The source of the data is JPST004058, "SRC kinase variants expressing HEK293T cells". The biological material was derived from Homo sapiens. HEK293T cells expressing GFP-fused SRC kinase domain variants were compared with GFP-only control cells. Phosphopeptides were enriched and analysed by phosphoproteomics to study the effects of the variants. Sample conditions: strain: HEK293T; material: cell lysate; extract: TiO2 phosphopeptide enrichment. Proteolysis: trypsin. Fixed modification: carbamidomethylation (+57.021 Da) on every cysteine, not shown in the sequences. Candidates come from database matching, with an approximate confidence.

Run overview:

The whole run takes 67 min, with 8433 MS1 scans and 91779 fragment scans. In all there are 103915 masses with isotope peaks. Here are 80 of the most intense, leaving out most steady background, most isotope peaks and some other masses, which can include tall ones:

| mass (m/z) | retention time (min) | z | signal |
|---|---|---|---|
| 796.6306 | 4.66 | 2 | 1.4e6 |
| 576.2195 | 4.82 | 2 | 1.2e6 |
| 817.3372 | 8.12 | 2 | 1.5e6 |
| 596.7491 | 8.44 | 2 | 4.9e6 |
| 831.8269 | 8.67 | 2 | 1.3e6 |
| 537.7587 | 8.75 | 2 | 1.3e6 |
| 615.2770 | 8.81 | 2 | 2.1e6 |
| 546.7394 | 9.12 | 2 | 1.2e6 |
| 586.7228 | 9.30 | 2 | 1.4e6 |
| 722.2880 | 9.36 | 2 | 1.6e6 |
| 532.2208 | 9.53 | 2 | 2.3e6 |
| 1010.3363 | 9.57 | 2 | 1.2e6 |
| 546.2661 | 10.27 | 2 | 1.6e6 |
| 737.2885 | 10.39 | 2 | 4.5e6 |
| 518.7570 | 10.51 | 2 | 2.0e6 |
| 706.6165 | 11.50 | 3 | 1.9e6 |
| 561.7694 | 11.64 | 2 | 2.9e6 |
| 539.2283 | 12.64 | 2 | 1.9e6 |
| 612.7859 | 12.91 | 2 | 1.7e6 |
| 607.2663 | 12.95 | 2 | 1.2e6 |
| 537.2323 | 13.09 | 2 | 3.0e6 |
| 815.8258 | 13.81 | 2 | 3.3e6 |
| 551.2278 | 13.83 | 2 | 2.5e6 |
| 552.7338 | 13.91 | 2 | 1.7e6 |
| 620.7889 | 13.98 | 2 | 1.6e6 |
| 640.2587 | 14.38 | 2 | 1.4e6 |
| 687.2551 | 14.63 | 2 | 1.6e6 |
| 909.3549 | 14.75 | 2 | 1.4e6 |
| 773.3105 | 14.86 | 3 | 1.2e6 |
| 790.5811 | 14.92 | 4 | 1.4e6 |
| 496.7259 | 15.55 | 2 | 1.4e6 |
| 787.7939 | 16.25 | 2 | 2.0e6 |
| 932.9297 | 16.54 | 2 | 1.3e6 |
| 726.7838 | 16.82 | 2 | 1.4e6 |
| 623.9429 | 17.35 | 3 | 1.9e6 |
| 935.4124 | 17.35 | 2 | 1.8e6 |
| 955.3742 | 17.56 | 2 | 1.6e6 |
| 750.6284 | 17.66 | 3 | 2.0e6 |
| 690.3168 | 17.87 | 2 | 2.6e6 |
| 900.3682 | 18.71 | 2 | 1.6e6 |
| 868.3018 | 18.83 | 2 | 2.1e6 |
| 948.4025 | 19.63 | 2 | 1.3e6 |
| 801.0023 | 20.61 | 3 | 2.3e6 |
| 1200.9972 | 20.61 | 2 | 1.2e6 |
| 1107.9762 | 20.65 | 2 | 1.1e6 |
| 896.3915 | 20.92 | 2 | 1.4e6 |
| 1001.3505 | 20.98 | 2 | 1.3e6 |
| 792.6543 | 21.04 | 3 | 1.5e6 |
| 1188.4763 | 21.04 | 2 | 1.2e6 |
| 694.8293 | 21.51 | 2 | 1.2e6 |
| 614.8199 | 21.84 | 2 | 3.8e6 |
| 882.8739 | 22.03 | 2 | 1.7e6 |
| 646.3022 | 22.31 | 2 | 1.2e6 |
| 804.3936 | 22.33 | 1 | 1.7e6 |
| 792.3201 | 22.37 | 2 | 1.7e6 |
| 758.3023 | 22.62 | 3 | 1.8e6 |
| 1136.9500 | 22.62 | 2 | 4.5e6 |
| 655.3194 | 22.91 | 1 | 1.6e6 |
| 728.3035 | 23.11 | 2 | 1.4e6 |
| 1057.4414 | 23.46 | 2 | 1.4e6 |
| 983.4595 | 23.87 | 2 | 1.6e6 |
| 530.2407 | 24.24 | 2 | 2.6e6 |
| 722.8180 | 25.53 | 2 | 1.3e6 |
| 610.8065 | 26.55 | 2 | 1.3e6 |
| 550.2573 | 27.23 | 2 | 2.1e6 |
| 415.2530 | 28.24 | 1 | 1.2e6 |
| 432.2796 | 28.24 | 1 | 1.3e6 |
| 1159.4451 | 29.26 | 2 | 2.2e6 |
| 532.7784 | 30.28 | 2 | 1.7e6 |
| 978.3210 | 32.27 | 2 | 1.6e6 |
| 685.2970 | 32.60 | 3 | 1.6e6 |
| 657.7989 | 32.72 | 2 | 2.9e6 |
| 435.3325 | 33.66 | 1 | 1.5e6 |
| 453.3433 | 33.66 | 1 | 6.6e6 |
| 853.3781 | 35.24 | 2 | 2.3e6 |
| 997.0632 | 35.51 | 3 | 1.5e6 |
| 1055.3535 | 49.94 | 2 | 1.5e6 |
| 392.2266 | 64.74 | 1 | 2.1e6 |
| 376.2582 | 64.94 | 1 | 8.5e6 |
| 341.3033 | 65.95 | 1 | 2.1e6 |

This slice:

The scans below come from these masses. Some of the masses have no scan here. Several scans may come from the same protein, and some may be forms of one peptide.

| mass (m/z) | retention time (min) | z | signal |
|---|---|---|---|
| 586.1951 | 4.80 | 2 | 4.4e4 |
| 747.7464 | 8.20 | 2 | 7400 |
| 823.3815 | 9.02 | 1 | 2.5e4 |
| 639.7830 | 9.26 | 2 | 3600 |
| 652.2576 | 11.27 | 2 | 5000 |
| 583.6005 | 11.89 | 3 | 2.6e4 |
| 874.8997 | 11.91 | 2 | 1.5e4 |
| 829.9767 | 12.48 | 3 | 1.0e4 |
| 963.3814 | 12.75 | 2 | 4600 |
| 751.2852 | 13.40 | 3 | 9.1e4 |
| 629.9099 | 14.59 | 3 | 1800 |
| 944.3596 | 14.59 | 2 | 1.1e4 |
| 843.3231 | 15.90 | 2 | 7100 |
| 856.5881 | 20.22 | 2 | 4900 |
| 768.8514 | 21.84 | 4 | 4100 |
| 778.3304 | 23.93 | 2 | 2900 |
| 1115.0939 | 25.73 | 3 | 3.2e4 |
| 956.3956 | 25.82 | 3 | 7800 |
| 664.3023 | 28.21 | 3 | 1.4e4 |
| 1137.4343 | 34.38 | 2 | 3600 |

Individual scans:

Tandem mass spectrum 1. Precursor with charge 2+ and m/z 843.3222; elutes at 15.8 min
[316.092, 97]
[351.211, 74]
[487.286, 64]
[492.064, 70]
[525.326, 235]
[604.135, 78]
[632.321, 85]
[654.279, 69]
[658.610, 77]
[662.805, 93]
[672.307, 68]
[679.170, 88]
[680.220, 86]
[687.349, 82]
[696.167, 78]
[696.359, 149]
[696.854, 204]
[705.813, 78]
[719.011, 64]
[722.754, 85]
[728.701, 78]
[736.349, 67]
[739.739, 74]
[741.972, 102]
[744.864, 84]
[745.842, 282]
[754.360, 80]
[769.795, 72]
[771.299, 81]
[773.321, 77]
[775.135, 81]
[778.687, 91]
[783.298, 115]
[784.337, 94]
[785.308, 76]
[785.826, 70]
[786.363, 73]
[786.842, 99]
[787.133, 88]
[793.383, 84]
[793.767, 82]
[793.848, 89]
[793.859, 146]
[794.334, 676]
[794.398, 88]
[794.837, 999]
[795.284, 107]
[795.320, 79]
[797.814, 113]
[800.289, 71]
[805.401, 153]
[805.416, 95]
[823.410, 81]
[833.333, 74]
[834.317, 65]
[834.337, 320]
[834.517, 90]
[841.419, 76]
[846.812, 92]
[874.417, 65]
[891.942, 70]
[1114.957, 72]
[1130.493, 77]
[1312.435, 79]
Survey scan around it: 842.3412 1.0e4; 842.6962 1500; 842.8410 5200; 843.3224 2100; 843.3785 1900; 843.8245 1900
Candidate: T[Phospho]KSS[Phospho]DSDLS[Phospho]PPRR
Conf.: doubtful, 10%
Close rivals: T[Phospho]KS[Phospho]SDSDLS[Phospho]PPRR - doubtful, 10%; TKS[Phospho]S[Phospho]DSDLS[Phospho]PPRR - doubtful, 10%
Source protein: BUD13 homolog (BUD13, Q9BRD0), if the peptide is right
Ions assigned, taking the likeliest candidate:
525.326: y4
805.401: y6
679.170: b5
794.334: p-H3PO4^2+
834.317: p-H2O^2+
794.837: p-H3PO4^2+ iso1

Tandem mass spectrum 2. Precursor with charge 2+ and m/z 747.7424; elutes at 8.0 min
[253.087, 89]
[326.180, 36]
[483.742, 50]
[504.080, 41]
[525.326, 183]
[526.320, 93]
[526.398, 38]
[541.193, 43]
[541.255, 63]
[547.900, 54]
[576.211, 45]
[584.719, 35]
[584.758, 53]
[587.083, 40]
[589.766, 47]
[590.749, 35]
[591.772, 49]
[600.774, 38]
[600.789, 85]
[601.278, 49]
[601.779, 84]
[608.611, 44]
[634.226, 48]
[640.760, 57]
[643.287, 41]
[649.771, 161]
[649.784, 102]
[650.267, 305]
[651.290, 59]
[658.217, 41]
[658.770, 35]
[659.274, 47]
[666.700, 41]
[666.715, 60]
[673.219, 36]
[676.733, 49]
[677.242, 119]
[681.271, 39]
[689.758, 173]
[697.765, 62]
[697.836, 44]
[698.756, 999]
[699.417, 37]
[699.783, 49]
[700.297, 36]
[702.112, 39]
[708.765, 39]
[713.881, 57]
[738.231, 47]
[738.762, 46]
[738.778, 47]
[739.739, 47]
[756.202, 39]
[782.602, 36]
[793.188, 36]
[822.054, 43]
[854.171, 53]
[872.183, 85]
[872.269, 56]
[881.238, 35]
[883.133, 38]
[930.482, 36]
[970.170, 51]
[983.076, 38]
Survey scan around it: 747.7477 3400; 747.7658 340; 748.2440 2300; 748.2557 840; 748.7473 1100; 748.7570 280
Candidate: none found

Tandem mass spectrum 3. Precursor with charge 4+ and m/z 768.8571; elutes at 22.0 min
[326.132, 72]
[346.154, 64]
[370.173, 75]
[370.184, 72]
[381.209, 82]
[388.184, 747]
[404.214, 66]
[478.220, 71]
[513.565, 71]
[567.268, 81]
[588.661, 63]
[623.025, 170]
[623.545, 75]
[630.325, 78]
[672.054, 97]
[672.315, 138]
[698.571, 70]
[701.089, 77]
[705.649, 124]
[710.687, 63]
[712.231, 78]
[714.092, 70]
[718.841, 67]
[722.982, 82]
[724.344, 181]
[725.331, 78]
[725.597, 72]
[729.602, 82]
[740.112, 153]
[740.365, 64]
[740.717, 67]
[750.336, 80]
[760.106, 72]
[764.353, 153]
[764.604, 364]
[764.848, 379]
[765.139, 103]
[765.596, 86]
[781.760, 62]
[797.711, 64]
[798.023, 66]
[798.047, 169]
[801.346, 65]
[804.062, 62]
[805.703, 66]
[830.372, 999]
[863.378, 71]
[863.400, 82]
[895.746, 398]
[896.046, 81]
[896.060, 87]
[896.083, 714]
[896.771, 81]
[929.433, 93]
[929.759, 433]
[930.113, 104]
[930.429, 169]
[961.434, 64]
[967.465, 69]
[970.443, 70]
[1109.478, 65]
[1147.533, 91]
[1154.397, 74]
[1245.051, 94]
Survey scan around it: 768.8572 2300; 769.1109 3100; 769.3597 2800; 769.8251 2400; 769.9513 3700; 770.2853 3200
Candidate: ASQTPVPPGAPS[Phospho]PDKDPAKES[Phospho]PKPEEQK
Conf.: fairly confident, 90%
Source protein: Zinc finger homeobox protein 3 (ZFHX3, Q15911)
Ions assigned:
404.214: y3
724.344: y12^2+
722.982: y18^3+
798.023: y21^3+
1245.051: y22^2+
830.372: y22^3+
863.400: y23^3+
895.746: y24^3+
929.433: y25^3+
388.184: b4
1109.478: b21^2+
1147.533: y21-H3PO4^2+
370.173: b4-H2O
567.268: b6-NH3
764.353: p-H2O^4+
764.604: p-NH3^4+
764.848: p-NH3^4+ iso1
896.083: y24^3+ iso1

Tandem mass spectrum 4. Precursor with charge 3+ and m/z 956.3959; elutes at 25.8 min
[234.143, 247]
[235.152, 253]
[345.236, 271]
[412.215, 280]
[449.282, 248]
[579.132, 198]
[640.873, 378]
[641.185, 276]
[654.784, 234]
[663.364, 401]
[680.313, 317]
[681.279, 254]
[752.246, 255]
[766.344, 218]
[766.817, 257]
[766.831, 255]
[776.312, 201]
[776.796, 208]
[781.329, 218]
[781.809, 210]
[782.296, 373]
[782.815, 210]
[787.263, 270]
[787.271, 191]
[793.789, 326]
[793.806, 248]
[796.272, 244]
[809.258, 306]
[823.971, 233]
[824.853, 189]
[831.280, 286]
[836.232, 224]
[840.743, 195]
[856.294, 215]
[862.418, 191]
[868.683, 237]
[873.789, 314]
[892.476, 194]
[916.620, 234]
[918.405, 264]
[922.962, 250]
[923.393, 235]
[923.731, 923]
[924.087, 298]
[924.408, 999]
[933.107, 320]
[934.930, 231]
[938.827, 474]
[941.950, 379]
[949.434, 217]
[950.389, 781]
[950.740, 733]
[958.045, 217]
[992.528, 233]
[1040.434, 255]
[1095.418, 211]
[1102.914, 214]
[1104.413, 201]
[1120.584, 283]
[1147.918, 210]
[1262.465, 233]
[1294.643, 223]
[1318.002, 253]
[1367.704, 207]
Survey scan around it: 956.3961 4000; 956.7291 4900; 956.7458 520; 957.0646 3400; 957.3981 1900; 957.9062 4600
Candidate: GLRDS[Phospho]HS[Phospho]SEEDEASSQTDLSQTISK
Conf.: doubtful, 20%
Close rivals: GLRDS[Phospho]HSS[Phospho]EEDEASSQTDLSQTISK - doubtful, 20%; GLRDSHS[Phospho]S[Phospho]EEDEASSQTDLSQTISK - doubtful, 15%
Source protein: Torsin-1A-interacting protein 1 (TOR1AIP1, Q5JTV8), if the peptide is right
Ions assigned, taking the likeliest candidate:
234.143: y2
663.364: y6
992.528: y9
1120.584: y10
1294.643: y12
787.263: b13^2+
1102.914: b19^2+
1262.465: y22-NH3^2+
923.731: p-H3PO4^3+
950.389: p-H2O^3+

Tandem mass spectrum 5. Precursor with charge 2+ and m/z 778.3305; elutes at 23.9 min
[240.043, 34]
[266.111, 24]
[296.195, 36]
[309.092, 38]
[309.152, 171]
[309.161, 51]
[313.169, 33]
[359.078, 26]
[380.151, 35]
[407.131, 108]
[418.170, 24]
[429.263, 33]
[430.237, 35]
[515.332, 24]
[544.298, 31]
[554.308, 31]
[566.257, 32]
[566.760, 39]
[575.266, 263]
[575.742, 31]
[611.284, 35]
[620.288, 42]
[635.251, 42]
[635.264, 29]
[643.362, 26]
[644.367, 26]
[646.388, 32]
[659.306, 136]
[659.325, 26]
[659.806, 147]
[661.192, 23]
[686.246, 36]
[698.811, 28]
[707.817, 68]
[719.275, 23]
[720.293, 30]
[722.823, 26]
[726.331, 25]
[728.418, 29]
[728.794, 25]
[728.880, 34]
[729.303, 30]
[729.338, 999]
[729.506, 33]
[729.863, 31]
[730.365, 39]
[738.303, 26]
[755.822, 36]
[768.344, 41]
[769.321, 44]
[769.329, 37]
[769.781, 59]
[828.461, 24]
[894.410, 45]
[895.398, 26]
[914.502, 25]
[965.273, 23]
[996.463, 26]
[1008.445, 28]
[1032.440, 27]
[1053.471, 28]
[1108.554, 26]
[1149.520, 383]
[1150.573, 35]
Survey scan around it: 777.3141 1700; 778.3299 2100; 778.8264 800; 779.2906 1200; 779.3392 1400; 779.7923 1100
Candidate: unknown

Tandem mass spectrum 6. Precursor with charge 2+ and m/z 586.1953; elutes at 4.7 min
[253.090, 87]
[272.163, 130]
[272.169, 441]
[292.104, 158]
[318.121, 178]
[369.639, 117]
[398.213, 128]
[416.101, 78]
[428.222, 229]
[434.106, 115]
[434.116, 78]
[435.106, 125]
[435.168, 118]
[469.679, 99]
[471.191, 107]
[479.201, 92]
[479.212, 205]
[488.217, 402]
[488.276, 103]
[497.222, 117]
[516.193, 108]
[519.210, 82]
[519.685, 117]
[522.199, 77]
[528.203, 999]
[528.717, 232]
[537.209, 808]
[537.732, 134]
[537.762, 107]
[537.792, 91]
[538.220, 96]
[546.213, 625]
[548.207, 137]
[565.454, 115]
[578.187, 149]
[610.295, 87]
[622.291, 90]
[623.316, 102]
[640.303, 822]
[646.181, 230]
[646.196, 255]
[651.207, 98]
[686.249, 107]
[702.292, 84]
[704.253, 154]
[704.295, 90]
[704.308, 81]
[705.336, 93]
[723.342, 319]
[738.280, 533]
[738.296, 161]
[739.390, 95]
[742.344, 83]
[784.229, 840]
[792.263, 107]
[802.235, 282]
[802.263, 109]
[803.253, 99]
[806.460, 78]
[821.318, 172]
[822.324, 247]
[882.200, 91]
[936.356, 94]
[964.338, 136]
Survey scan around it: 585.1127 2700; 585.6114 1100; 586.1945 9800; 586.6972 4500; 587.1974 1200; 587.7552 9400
Candidate: HDT[Phospho]PDSS[Phospho]PR
Conf.: fairly confident, 95%
Source protein: BUD13 homolog (BUD13, Q9BRD0)
Ions assigned:
272.169: y2
738.280: y6
369.639: y6^2+
253.090: b2
434.106: b3
646.181: b5
428.222: y4-H3PO4
640.303: y6-H3PO4
821.318: y7-H3PO4
416.101: b3-H2O
548.207: b5-H3PO4
318.121: b6-H3PO4^2+
802.235: b7-H3PO4
882.200: b7-H2O
537.209: p-H3PO4^2+

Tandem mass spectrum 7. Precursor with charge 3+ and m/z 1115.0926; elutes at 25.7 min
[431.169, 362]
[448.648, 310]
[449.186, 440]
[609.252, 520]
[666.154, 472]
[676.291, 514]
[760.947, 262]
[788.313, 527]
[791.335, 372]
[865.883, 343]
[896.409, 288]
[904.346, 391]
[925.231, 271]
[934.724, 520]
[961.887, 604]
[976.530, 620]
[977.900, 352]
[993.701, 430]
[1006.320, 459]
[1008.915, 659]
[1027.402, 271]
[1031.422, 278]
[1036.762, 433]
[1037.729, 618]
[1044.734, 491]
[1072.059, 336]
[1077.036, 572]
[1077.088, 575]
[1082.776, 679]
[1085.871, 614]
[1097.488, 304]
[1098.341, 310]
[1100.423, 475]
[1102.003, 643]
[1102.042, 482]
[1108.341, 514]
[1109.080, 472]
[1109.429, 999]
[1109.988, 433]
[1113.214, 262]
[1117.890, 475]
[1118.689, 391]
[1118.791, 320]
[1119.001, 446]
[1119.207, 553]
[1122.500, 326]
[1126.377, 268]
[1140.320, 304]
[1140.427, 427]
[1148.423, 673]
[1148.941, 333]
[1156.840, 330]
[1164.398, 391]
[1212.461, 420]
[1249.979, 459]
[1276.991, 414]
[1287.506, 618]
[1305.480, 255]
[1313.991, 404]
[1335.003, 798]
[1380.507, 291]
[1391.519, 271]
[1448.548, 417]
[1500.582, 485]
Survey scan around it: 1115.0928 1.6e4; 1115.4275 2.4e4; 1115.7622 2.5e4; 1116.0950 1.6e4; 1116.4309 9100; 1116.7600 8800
Candidate: GGTMTDLDEQEDESMETTGKDEDENS[Phospho]TGNK
Conf.: doubtful, 30%
Close rivals: GGTMTDLDEQEDESMETTGKDEDENST[Phospho]GNK - doubtful, 10%; GGTMTDLDEQEDESMET[Phospho]TGKDEDENSTGNK - doubtful, 5%; GGTMTDLDEQEDESMETT[Phospho]GKDEDENSTGNK - doubtful, 5%
Source protein: SWI/SNF complex subunit SMARCC2 (SMARCC2, Q8TAQ2), if the peptide is right
Ions assigned, taking the likeliest candidate:
788.313: y14^2+
961.887: y17^2+
1148.423: y20^2+
1212.461: y21^2+
1276.991: y22^2+
1448.548: y25^2+
1077.088: y28^3+
676.291: b7
791.335: b8
1313.991: b24-NH3^2+
1109.080: p-H2O^3+
1109.429: p-NH3^3+

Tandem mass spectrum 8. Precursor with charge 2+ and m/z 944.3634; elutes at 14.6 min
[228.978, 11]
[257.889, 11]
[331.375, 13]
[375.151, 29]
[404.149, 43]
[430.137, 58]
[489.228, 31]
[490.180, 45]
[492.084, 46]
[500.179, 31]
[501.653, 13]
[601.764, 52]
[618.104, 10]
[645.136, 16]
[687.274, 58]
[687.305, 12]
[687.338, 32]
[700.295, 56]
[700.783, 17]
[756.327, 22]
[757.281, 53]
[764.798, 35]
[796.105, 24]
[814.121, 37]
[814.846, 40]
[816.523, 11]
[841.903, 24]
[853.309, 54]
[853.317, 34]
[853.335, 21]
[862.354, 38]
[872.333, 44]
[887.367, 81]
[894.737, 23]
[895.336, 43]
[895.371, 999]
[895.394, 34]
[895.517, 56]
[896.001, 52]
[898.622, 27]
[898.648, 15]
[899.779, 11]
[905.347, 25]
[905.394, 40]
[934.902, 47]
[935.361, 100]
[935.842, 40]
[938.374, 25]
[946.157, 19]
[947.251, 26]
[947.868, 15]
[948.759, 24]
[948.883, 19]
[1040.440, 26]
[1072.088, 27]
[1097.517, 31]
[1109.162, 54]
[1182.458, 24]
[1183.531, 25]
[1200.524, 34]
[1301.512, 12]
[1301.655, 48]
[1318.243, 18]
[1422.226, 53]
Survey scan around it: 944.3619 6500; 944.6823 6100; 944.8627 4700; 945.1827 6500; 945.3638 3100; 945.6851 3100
Candidate: GSETDTDSEIHESAS[Phospho]DK
Conf.: fairly confident, 85%
Close rivals: GSETDTDSEIHES[Phospho]ASDK - doubtful, 10%
Source protein: Protein PRRC2C (PRRC2C, Q9Y520)
Ions assigned, taking the likeliest candidate:
500.179: y4
853.309: y7
1182.458: y10
757.281: y13^2+
872.333: y15^2+
375.151: b4
490.180: b5
1301.512: b12
489.228: y5-H3PO4
764.798: b15-H3PO4^2+
895.371: p-H3PO4^2+
935.361: p-H2O^2+
935.842: p-NH3^2+

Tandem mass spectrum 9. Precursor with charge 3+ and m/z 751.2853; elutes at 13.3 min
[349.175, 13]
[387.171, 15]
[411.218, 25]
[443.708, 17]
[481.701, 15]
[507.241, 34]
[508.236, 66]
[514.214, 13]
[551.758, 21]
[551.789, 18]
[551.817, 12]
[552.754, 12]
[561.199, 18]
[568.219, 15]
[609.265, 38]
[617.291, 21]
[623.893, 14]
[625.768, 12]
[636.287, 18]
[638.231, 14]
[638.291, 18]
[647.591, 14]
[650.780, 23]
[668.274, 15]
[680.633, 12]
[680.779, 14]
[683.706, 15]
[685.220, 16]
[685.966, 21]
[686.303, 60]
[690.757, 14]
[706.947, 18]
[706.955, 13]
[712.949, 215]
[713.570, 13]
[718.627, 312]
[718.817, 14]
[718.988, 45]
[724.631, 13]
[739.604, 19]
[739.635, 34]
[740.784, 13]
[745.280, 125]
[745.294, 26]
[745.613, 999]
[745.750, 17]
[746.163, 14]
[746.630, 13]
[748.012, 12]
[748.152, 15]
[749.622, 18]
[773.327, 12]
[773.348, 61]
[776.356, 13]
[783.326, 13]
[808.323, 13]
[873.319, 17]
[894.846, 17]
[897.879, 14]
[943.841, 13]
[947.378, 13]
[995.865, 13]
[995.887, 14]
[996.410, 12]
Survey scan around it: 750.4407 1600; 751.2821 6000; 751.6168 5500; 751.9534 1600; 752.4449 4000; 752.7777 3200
Candidate: QRGS[Phospho]ETDT[Phospho]DSEIHESASDK
Conf.: tentative, 50%
Close rivals: QRGS[Phospho]ET[Phospho]DTDSEIHESASDK - doubtful, 30%; QRGS[Phospho]ETDTDS[Phospho]EIHESASDK - doubtful, 15%
Source protein: Protein PRRC2C (PRRC2C, Q9Y520)
Ions assigned, taking the likeliest candidate:
349.175: y3
507.241: y5
636.287: y6
773.348: y7
387.171: y7^2+
508.236: y9^2+
551.758: y10^2+
609.265: y11^2+
638.231: b5
683.706: b11^2+
873.319: b14^2+
995.865: b17^2+
650.780: y12-H3PO4^2+
690.757: y12-H2O^2+
411.218: b4-H3PO4
943.841: b16-NH3^2+
718.627: p-H3PO4^3+
745.280: p-H2O^3+
745.613: p-NH3^3+

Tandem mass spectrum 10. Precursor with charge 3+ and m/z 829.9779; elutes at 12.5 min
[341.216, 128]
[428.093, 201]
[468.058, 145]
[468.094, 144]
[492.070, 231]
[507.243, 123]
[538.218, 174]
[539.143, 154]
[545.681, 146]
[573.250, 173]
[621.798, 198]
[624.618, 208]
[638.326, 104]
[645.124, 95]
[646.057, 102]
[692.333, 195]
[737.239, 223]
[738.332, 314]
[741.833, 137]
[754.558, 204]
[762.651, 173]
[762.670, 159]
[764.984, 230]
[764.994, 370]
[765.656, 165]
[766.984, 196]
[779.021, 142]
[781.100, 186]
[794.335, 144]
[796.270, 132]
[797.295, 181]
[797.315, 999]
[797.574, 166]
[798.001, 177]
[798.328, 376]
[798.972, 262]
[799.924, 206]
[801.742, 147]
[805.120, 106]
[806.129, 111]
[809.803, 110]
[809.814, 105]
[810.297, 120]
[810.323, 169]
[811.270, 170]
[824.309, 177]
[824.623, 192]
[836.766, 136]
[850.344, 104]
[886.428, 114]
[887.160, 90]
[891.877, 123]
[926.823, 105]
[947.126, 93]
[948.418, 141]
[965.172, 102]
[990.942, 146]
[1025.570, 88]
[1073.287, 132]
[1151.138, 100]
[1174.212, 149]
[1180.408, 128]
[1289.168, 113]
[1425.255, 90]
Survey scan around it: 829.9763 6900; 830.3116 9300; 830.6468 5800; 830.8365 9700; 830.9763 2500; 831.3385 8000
Candidate: RQRGS[Phospho]ETDT[Phospho]DS[Phospho]EIHESASDK
Conf.: doubtful, 15%
Close rivals: RQRGS[Phospho]ET[Phospho]DT[Phospho]DSEIHESASDK - doubtful, 10%; RQRGS[Phospho]ET[Phospho]DTDS[Phospho]EIHESASDK - doubtful, 10%
Source protein: Protein PRRC2C (PRRC2C, Q9Y520), if the peptide is right
Ions assigned, taking the likeliest candidate:
507.243: y5
886.428: y8
794.335: b6
737.239: b11^2+
801.742: b12^2+
926.823: b14^2+
797.315: p-H3PO4^3+
824.309: p-NH3^3+

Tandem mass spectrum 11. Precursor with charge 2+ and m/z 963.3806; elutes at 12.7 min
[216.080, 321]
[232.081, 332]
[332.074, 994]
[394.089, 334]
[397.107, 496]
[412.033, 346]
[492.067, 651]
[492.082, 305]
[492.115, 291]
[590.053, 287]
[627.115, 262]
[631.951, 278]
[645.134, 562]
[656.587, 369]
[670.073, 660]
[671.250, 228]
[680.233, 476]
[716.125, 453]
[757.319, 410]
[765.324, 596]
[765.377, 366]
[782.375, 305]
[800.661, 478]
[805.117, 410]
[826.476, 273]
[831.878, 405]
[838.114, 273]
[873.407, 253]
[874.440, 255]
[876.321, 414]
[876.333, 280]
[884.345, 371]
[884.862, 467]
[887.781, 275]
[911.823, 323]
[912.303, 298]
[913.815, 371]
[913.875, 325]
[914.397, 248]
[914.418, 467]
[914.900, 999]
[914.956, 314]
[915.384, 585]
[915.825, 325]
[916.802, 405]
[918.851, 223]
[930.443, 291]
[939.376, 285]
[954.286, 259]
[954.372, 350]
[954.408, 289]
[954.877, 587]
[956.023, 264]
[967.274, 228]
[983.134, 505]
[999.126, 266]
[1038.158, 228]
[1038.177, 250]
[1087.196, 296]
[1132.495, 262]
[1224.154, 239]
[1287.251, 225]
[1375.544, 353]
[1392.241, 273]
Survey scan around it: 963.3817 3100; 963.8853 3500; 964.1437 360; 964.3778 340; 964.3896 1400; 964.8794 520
Candidate: ASAS[Phospho]PGENDSGTGGEEPQR
Conf.: leaning, 80%
Close rivals: AS[Phospho]ASPGENDSGTGGEEPQR - doubtful, 5%
Source protein: Zinc finger homeobox protein 3 (ZFHX3, Q15911)
Ions assigned, taking the likeliest candidate:
873.407: y8
930.443: y9
1132.495: y11
765.324: y15^2+
884.345: y17^2+
397.107: b4
680.233: b7
918.851: y18-H2O^2+
914.397: p-H3PO4^2+
954.372: p-H2O^2+
954.877: p-NH3^2+

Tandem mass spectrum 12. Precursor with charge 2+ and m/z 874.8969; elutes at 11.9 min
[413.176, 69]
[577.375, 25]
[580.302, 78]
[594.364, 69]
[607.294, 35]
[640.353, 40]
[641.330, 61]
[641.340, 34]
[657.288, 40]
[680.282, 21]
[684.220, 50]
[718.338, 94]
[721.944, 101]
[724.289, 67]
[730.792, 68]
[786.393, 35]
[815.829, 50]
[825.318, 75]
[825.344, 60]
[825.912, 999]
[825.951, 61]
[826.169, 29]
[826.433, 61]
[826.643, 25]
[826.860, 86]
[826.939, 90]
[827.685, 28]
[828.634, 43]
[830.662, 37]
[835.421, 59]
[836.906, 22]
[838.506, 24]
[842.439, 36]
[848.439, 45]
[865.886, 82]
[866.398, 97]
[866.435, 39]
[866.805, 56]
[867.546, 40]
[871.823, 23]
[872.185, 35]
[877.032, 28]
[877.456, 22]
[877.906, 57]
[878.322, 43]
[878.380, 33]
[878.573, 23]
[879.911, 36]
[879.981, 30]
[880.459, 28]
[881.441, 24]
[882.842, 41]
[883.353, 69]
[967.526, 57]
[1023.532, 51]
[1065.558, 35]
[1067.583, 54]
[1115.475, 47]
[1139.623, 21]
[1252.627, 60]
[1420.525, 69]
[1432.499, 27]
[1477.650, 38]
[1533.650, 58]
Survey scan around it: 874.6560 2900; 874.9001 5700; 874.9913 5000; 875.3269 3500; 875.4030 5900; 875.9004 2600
Candidate: SKS[Phospho]DGEAKPEPSPSPR
Conf.: fairly confident, 85%
Source protein: DNA (cytosine-5)-methyltransferase 1 (DNMT1, P26358)
Ions assigned:
866.435: y8
1065.558: y10
1533.650: y14
684.220: b6
883.353: b8
718.338: y14-H3PO4^2+
657.288: b7-H3PO4
730.792: b14-NH3^2+
825.912: p-H3PO4^2+
865.886: p-H2O^2+

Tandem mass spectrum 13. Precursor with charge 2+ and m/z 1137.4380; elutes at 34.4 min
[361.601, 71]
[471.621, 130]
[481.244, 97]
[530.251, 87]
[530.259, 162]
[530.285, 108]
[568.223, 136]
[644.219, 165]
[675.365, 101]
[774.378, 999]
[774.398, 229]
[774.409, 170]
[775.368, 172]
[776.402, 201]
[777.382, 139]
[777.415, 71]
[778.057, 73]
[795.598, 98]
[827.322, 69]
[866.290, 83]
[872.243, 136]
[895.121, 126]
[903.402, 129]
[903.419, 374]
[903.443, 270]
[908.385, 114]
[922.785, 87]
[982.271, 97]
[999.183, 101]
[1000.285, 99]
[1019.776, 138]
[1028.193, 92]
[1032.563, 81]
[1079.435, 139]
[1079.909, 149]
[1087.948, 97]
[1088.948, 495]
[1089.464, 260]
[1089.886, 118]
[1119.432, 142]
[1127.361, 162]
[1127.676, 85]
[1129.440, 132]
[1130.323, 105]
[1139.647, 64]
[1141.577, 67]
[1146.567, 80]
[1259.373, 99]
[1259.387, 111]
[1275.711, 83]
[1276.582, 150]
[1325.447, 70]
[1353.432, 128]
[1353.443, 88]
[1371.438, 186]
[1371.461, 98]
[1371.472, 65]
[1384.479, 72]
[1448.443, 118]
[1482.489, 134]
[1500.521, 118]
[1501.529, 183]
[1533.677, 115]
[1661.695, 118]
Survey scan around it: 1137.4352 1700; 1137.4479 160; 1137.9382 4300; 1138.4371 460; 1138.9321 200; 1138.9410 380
Candidate: EDNSS[Phospho]EEEEEIEPFPEER
Conf.: tentative, 55%
Close rivals: EDNS[Phospho]SEEEEEIEPFPEER - doubtful, 35%
Source protein: AT-rich interactive domain-containing protein 4B (ARID4B, Q4LE39)
Ions assigned, taking the likeliest candidate:
530.259: y4
774.378: y6
903.419: y7
1661.695: y13
1000.285: b8
1371.438: b11
644.219: b6-H3PO4
982.271: b8-H2O
1353.432: b11-H2O
1482.489: b12-H2O

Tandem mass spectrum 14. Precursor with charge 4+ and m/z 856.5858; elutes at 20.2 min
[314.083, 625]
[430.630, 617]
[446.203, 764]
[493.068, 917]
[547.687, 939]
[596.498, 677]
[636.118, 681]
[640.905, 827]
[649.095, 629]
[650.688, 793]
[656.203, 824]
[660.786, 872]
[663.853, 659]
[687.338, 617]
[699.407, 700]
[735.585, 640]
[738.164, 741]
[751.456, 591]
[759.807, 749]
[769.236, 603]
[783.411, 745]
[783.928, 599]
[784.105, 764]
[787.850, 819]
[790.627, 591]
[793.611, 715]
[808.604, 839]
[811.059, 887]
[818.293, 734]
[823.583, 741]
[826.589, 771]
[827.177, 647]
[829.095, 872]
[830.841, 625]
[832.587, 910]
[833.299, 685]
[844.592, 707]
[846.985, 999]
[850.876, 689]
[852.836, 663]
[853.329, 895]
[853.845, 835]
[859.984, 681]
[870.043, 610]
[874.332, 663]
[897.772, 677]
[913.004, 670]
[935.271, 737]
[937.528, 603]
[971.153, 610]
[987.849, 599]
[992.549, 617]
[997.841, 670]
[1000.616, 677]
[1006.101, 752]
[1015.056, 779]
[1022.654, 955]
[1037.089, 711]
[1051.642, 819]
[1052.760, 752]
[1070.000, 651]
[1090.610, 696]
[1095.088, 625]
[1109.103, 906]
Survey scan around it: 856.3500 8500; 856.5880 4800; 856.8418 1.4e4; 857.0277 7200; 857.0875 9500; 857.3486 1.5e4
Candidate: no peptide assigned

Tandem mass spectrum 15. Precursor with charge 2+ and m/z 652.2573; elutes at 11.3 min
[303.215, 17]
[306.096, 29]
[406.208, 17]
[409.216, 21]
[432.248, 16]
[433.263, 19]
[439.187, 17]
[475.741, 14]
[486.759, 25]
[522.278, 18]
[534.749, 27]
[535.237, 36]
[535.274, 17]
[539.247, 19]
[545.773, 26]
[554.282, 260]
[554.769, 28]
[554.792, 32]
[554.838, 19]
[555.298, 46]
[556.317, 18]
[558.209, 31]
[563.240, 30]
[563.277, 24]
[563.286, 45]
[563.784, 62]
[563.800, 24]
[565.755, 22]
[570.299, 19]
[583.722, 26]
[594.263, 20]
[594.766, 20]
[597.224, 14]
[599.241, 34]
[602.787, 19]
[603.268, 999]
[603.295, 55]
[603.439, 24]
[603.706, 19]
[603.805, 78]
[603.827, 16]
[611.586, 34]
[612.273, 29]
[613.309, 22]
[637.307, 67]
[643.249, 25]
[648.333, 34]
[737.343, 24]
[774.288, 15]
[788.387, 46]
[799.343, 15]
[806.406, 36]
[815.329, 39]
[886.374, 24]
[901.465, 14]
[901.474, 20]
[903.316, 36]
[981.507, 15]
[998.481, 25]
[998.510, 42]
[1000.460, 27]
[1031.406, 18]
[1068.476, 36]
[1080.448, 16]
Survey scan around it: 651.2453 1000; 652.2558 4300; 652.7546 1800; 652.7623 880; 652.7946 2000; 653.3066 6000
Candidate: HS[Phospho]LAS[Phospho]TDEKR
Conf.: confident, 98%
Source protein: Prolow-density lipoprotein receptor-related protein 1 (LRP1, Q07954)
Ions assigned:
303.215: y2
432.248: y3
648.333: y5
815.329: y6
886.374: y7
583.722: y9^2+
788.387: y7-H3PO4
901.474: y8-H3PO4
1068.476: y9-H3PO4
534.749: y9-H3PO4^2+
558.209: b5-H3PO4
774.288: b7-H3PO4
903.316: b8-H3PO4
1031.406: b9-H3PO4
603.268: p-H3PO4^2+
643.249: p-H2O^2+

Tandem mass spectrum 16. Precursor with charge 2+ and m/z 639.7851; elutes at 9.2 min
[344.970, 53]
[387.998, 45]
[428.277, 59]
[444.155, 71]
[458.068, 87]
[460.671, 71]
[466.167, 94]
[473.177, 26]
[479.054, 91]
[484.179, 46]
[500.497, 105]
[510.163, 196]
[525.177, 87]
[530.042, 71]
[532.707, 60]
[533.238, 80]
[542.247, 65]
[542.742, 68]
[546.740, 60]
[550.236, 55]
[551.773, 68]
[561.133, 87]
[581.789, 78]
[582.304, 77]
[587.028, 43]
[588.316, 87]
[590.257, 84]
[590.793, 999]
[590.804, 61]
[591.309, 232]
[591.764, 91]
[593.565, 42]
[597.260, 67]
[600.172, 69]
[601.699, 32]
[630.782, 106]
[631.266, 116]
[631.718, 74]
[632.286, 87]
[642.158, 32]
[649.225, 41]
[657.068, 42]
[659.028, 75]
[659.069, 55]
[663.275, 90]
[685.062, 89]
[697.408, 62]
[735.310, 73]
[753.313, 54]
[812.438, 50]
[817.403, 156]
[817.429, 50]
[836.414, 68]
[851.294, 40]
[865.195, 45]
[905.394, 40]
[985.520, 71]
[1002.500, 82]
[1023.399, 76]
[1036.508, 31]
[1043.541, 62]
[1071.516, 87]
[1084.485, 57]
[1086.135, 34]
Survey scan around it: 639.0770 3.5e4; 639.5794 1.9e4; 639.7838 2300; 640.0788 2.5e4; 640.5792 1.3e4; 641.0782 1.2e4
Candidate: HGSSDISS[Phospho]PRR
Conf.: leaning, 80%
Close rivals: HGSSDIS[Phospho]SPRR - doubtful, 20%
Source protein: BUD13 homolog (BUD13, Q9BRD0)
Ions assigned, taking the likeliest candidate:
428.277: y3
1084.485: y9
542.742: y9^2+
484.179: b5
597.260: b6
851.294: b8
697.408: y6-H3PO4
812.438: y7-H3PO4
1043.541: y10-H3PO4
466.167: b5-H2O
753.313: b8-H3PO4
590.793: p-H3PO4^2+
630.782: p-H2O^2+
631.266: p-NH3^2+

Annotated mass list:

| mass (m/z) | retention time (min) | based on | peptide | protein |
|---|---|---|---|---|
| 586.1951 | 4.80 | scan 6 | HDT[Phospho]PDSS[Phospho]PR | BUD13 |
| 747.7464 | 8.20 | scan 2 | unknown | - |
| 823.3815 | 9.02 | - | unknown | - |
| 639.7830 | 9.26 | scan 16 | HGSSDISS[Phospho]PRR (site uncertain) | BUD13 |
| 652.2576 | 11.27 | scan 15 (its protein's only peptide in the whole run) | HS[Phospho]LAS[Phospho]TDEKR | LRP1 (rests on one peptide) |
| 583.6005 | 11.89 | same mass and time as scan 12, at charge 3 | SKS[Phospho]DGEAKPEPSPSPR | DNMT1 |
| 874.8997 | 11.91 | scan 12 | SKS[Phospho]DGEAKPEPSPSPR | DNMT1 |
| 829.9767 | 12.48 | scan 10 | RQRGS[Phospho]ETDT[Phospho]DS[Phospho]EIHESASDK (only a guess) | PRRC2C, if the peptide is right |
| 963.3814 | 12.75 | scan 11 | ASAS[Phospho]PGENDSGTGGEEPQR (site uncertain) | ZFHX3 |
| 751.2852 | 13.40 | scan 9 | QRGS[Phospho]ETDT[Phospho]DSEIHESASDK (site uncertain) | PRRC2C |
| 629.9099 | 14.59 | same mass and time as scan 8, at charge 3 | GSETDTDSEIHESAS[Phospho]DK (site uncertain) | PRRC2C |
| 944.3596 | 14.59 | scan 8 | GSETDTDSEIHESAS[Phospho]DK (site uncertain) | PRRC2C |
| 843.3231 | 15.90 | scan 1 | T[Phospho]KSS[Phospho]DSDLS[Phospho]PPRR (only a guess) | BUD13, if the peptide is right |
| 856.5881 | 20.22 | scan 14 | unknown | - |
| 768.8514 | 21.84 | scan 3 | ASQTPVPPGAPS[Phospho]PDKDPAKES[Phospho]PKPEEQK | ZFHX3 |
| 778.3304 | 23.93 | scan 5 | unknown | - |
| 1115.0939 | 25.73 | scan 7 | GGTMTDLDEQEDESMETTGKDEDENS[Phospho]TGNK (only a guess) | SMARCC2, if the peptide is right |
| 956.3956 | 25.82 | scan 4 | GLRDS[Phospho]HS[Phospho]SEEDEASSQTDLSQTISK (only a guess) | TOR1AIP1, if the peptide is right |
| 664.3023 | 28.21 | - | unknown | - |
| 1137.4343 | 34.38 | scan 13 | EDNSS[Phospho]EEEEEIEPFPEER (site uncertain) | ARID4B |

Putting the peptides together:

- Scans 3 and 11: 2 peptides of Zinc finger homeobox protein 3 (ZFHX3, Q15911). These scans cover residues 2622-2640 and 3398-3425 of its 3703 residues.
- Scans 6 and 16: 2 peptides of BUD13 homolog (BUD13, Q9BRD0). These scans cover residues 121-129 and 233-243 of its 619 residues. Scan 1 may belong here too.
- Scans 8 and 9: 2 peptides of Protein PRRC2C (PRRC2C, Q9Y520). These scans cover residues 1260-1278 of its 2896 residues. Scan 10 may belong here too.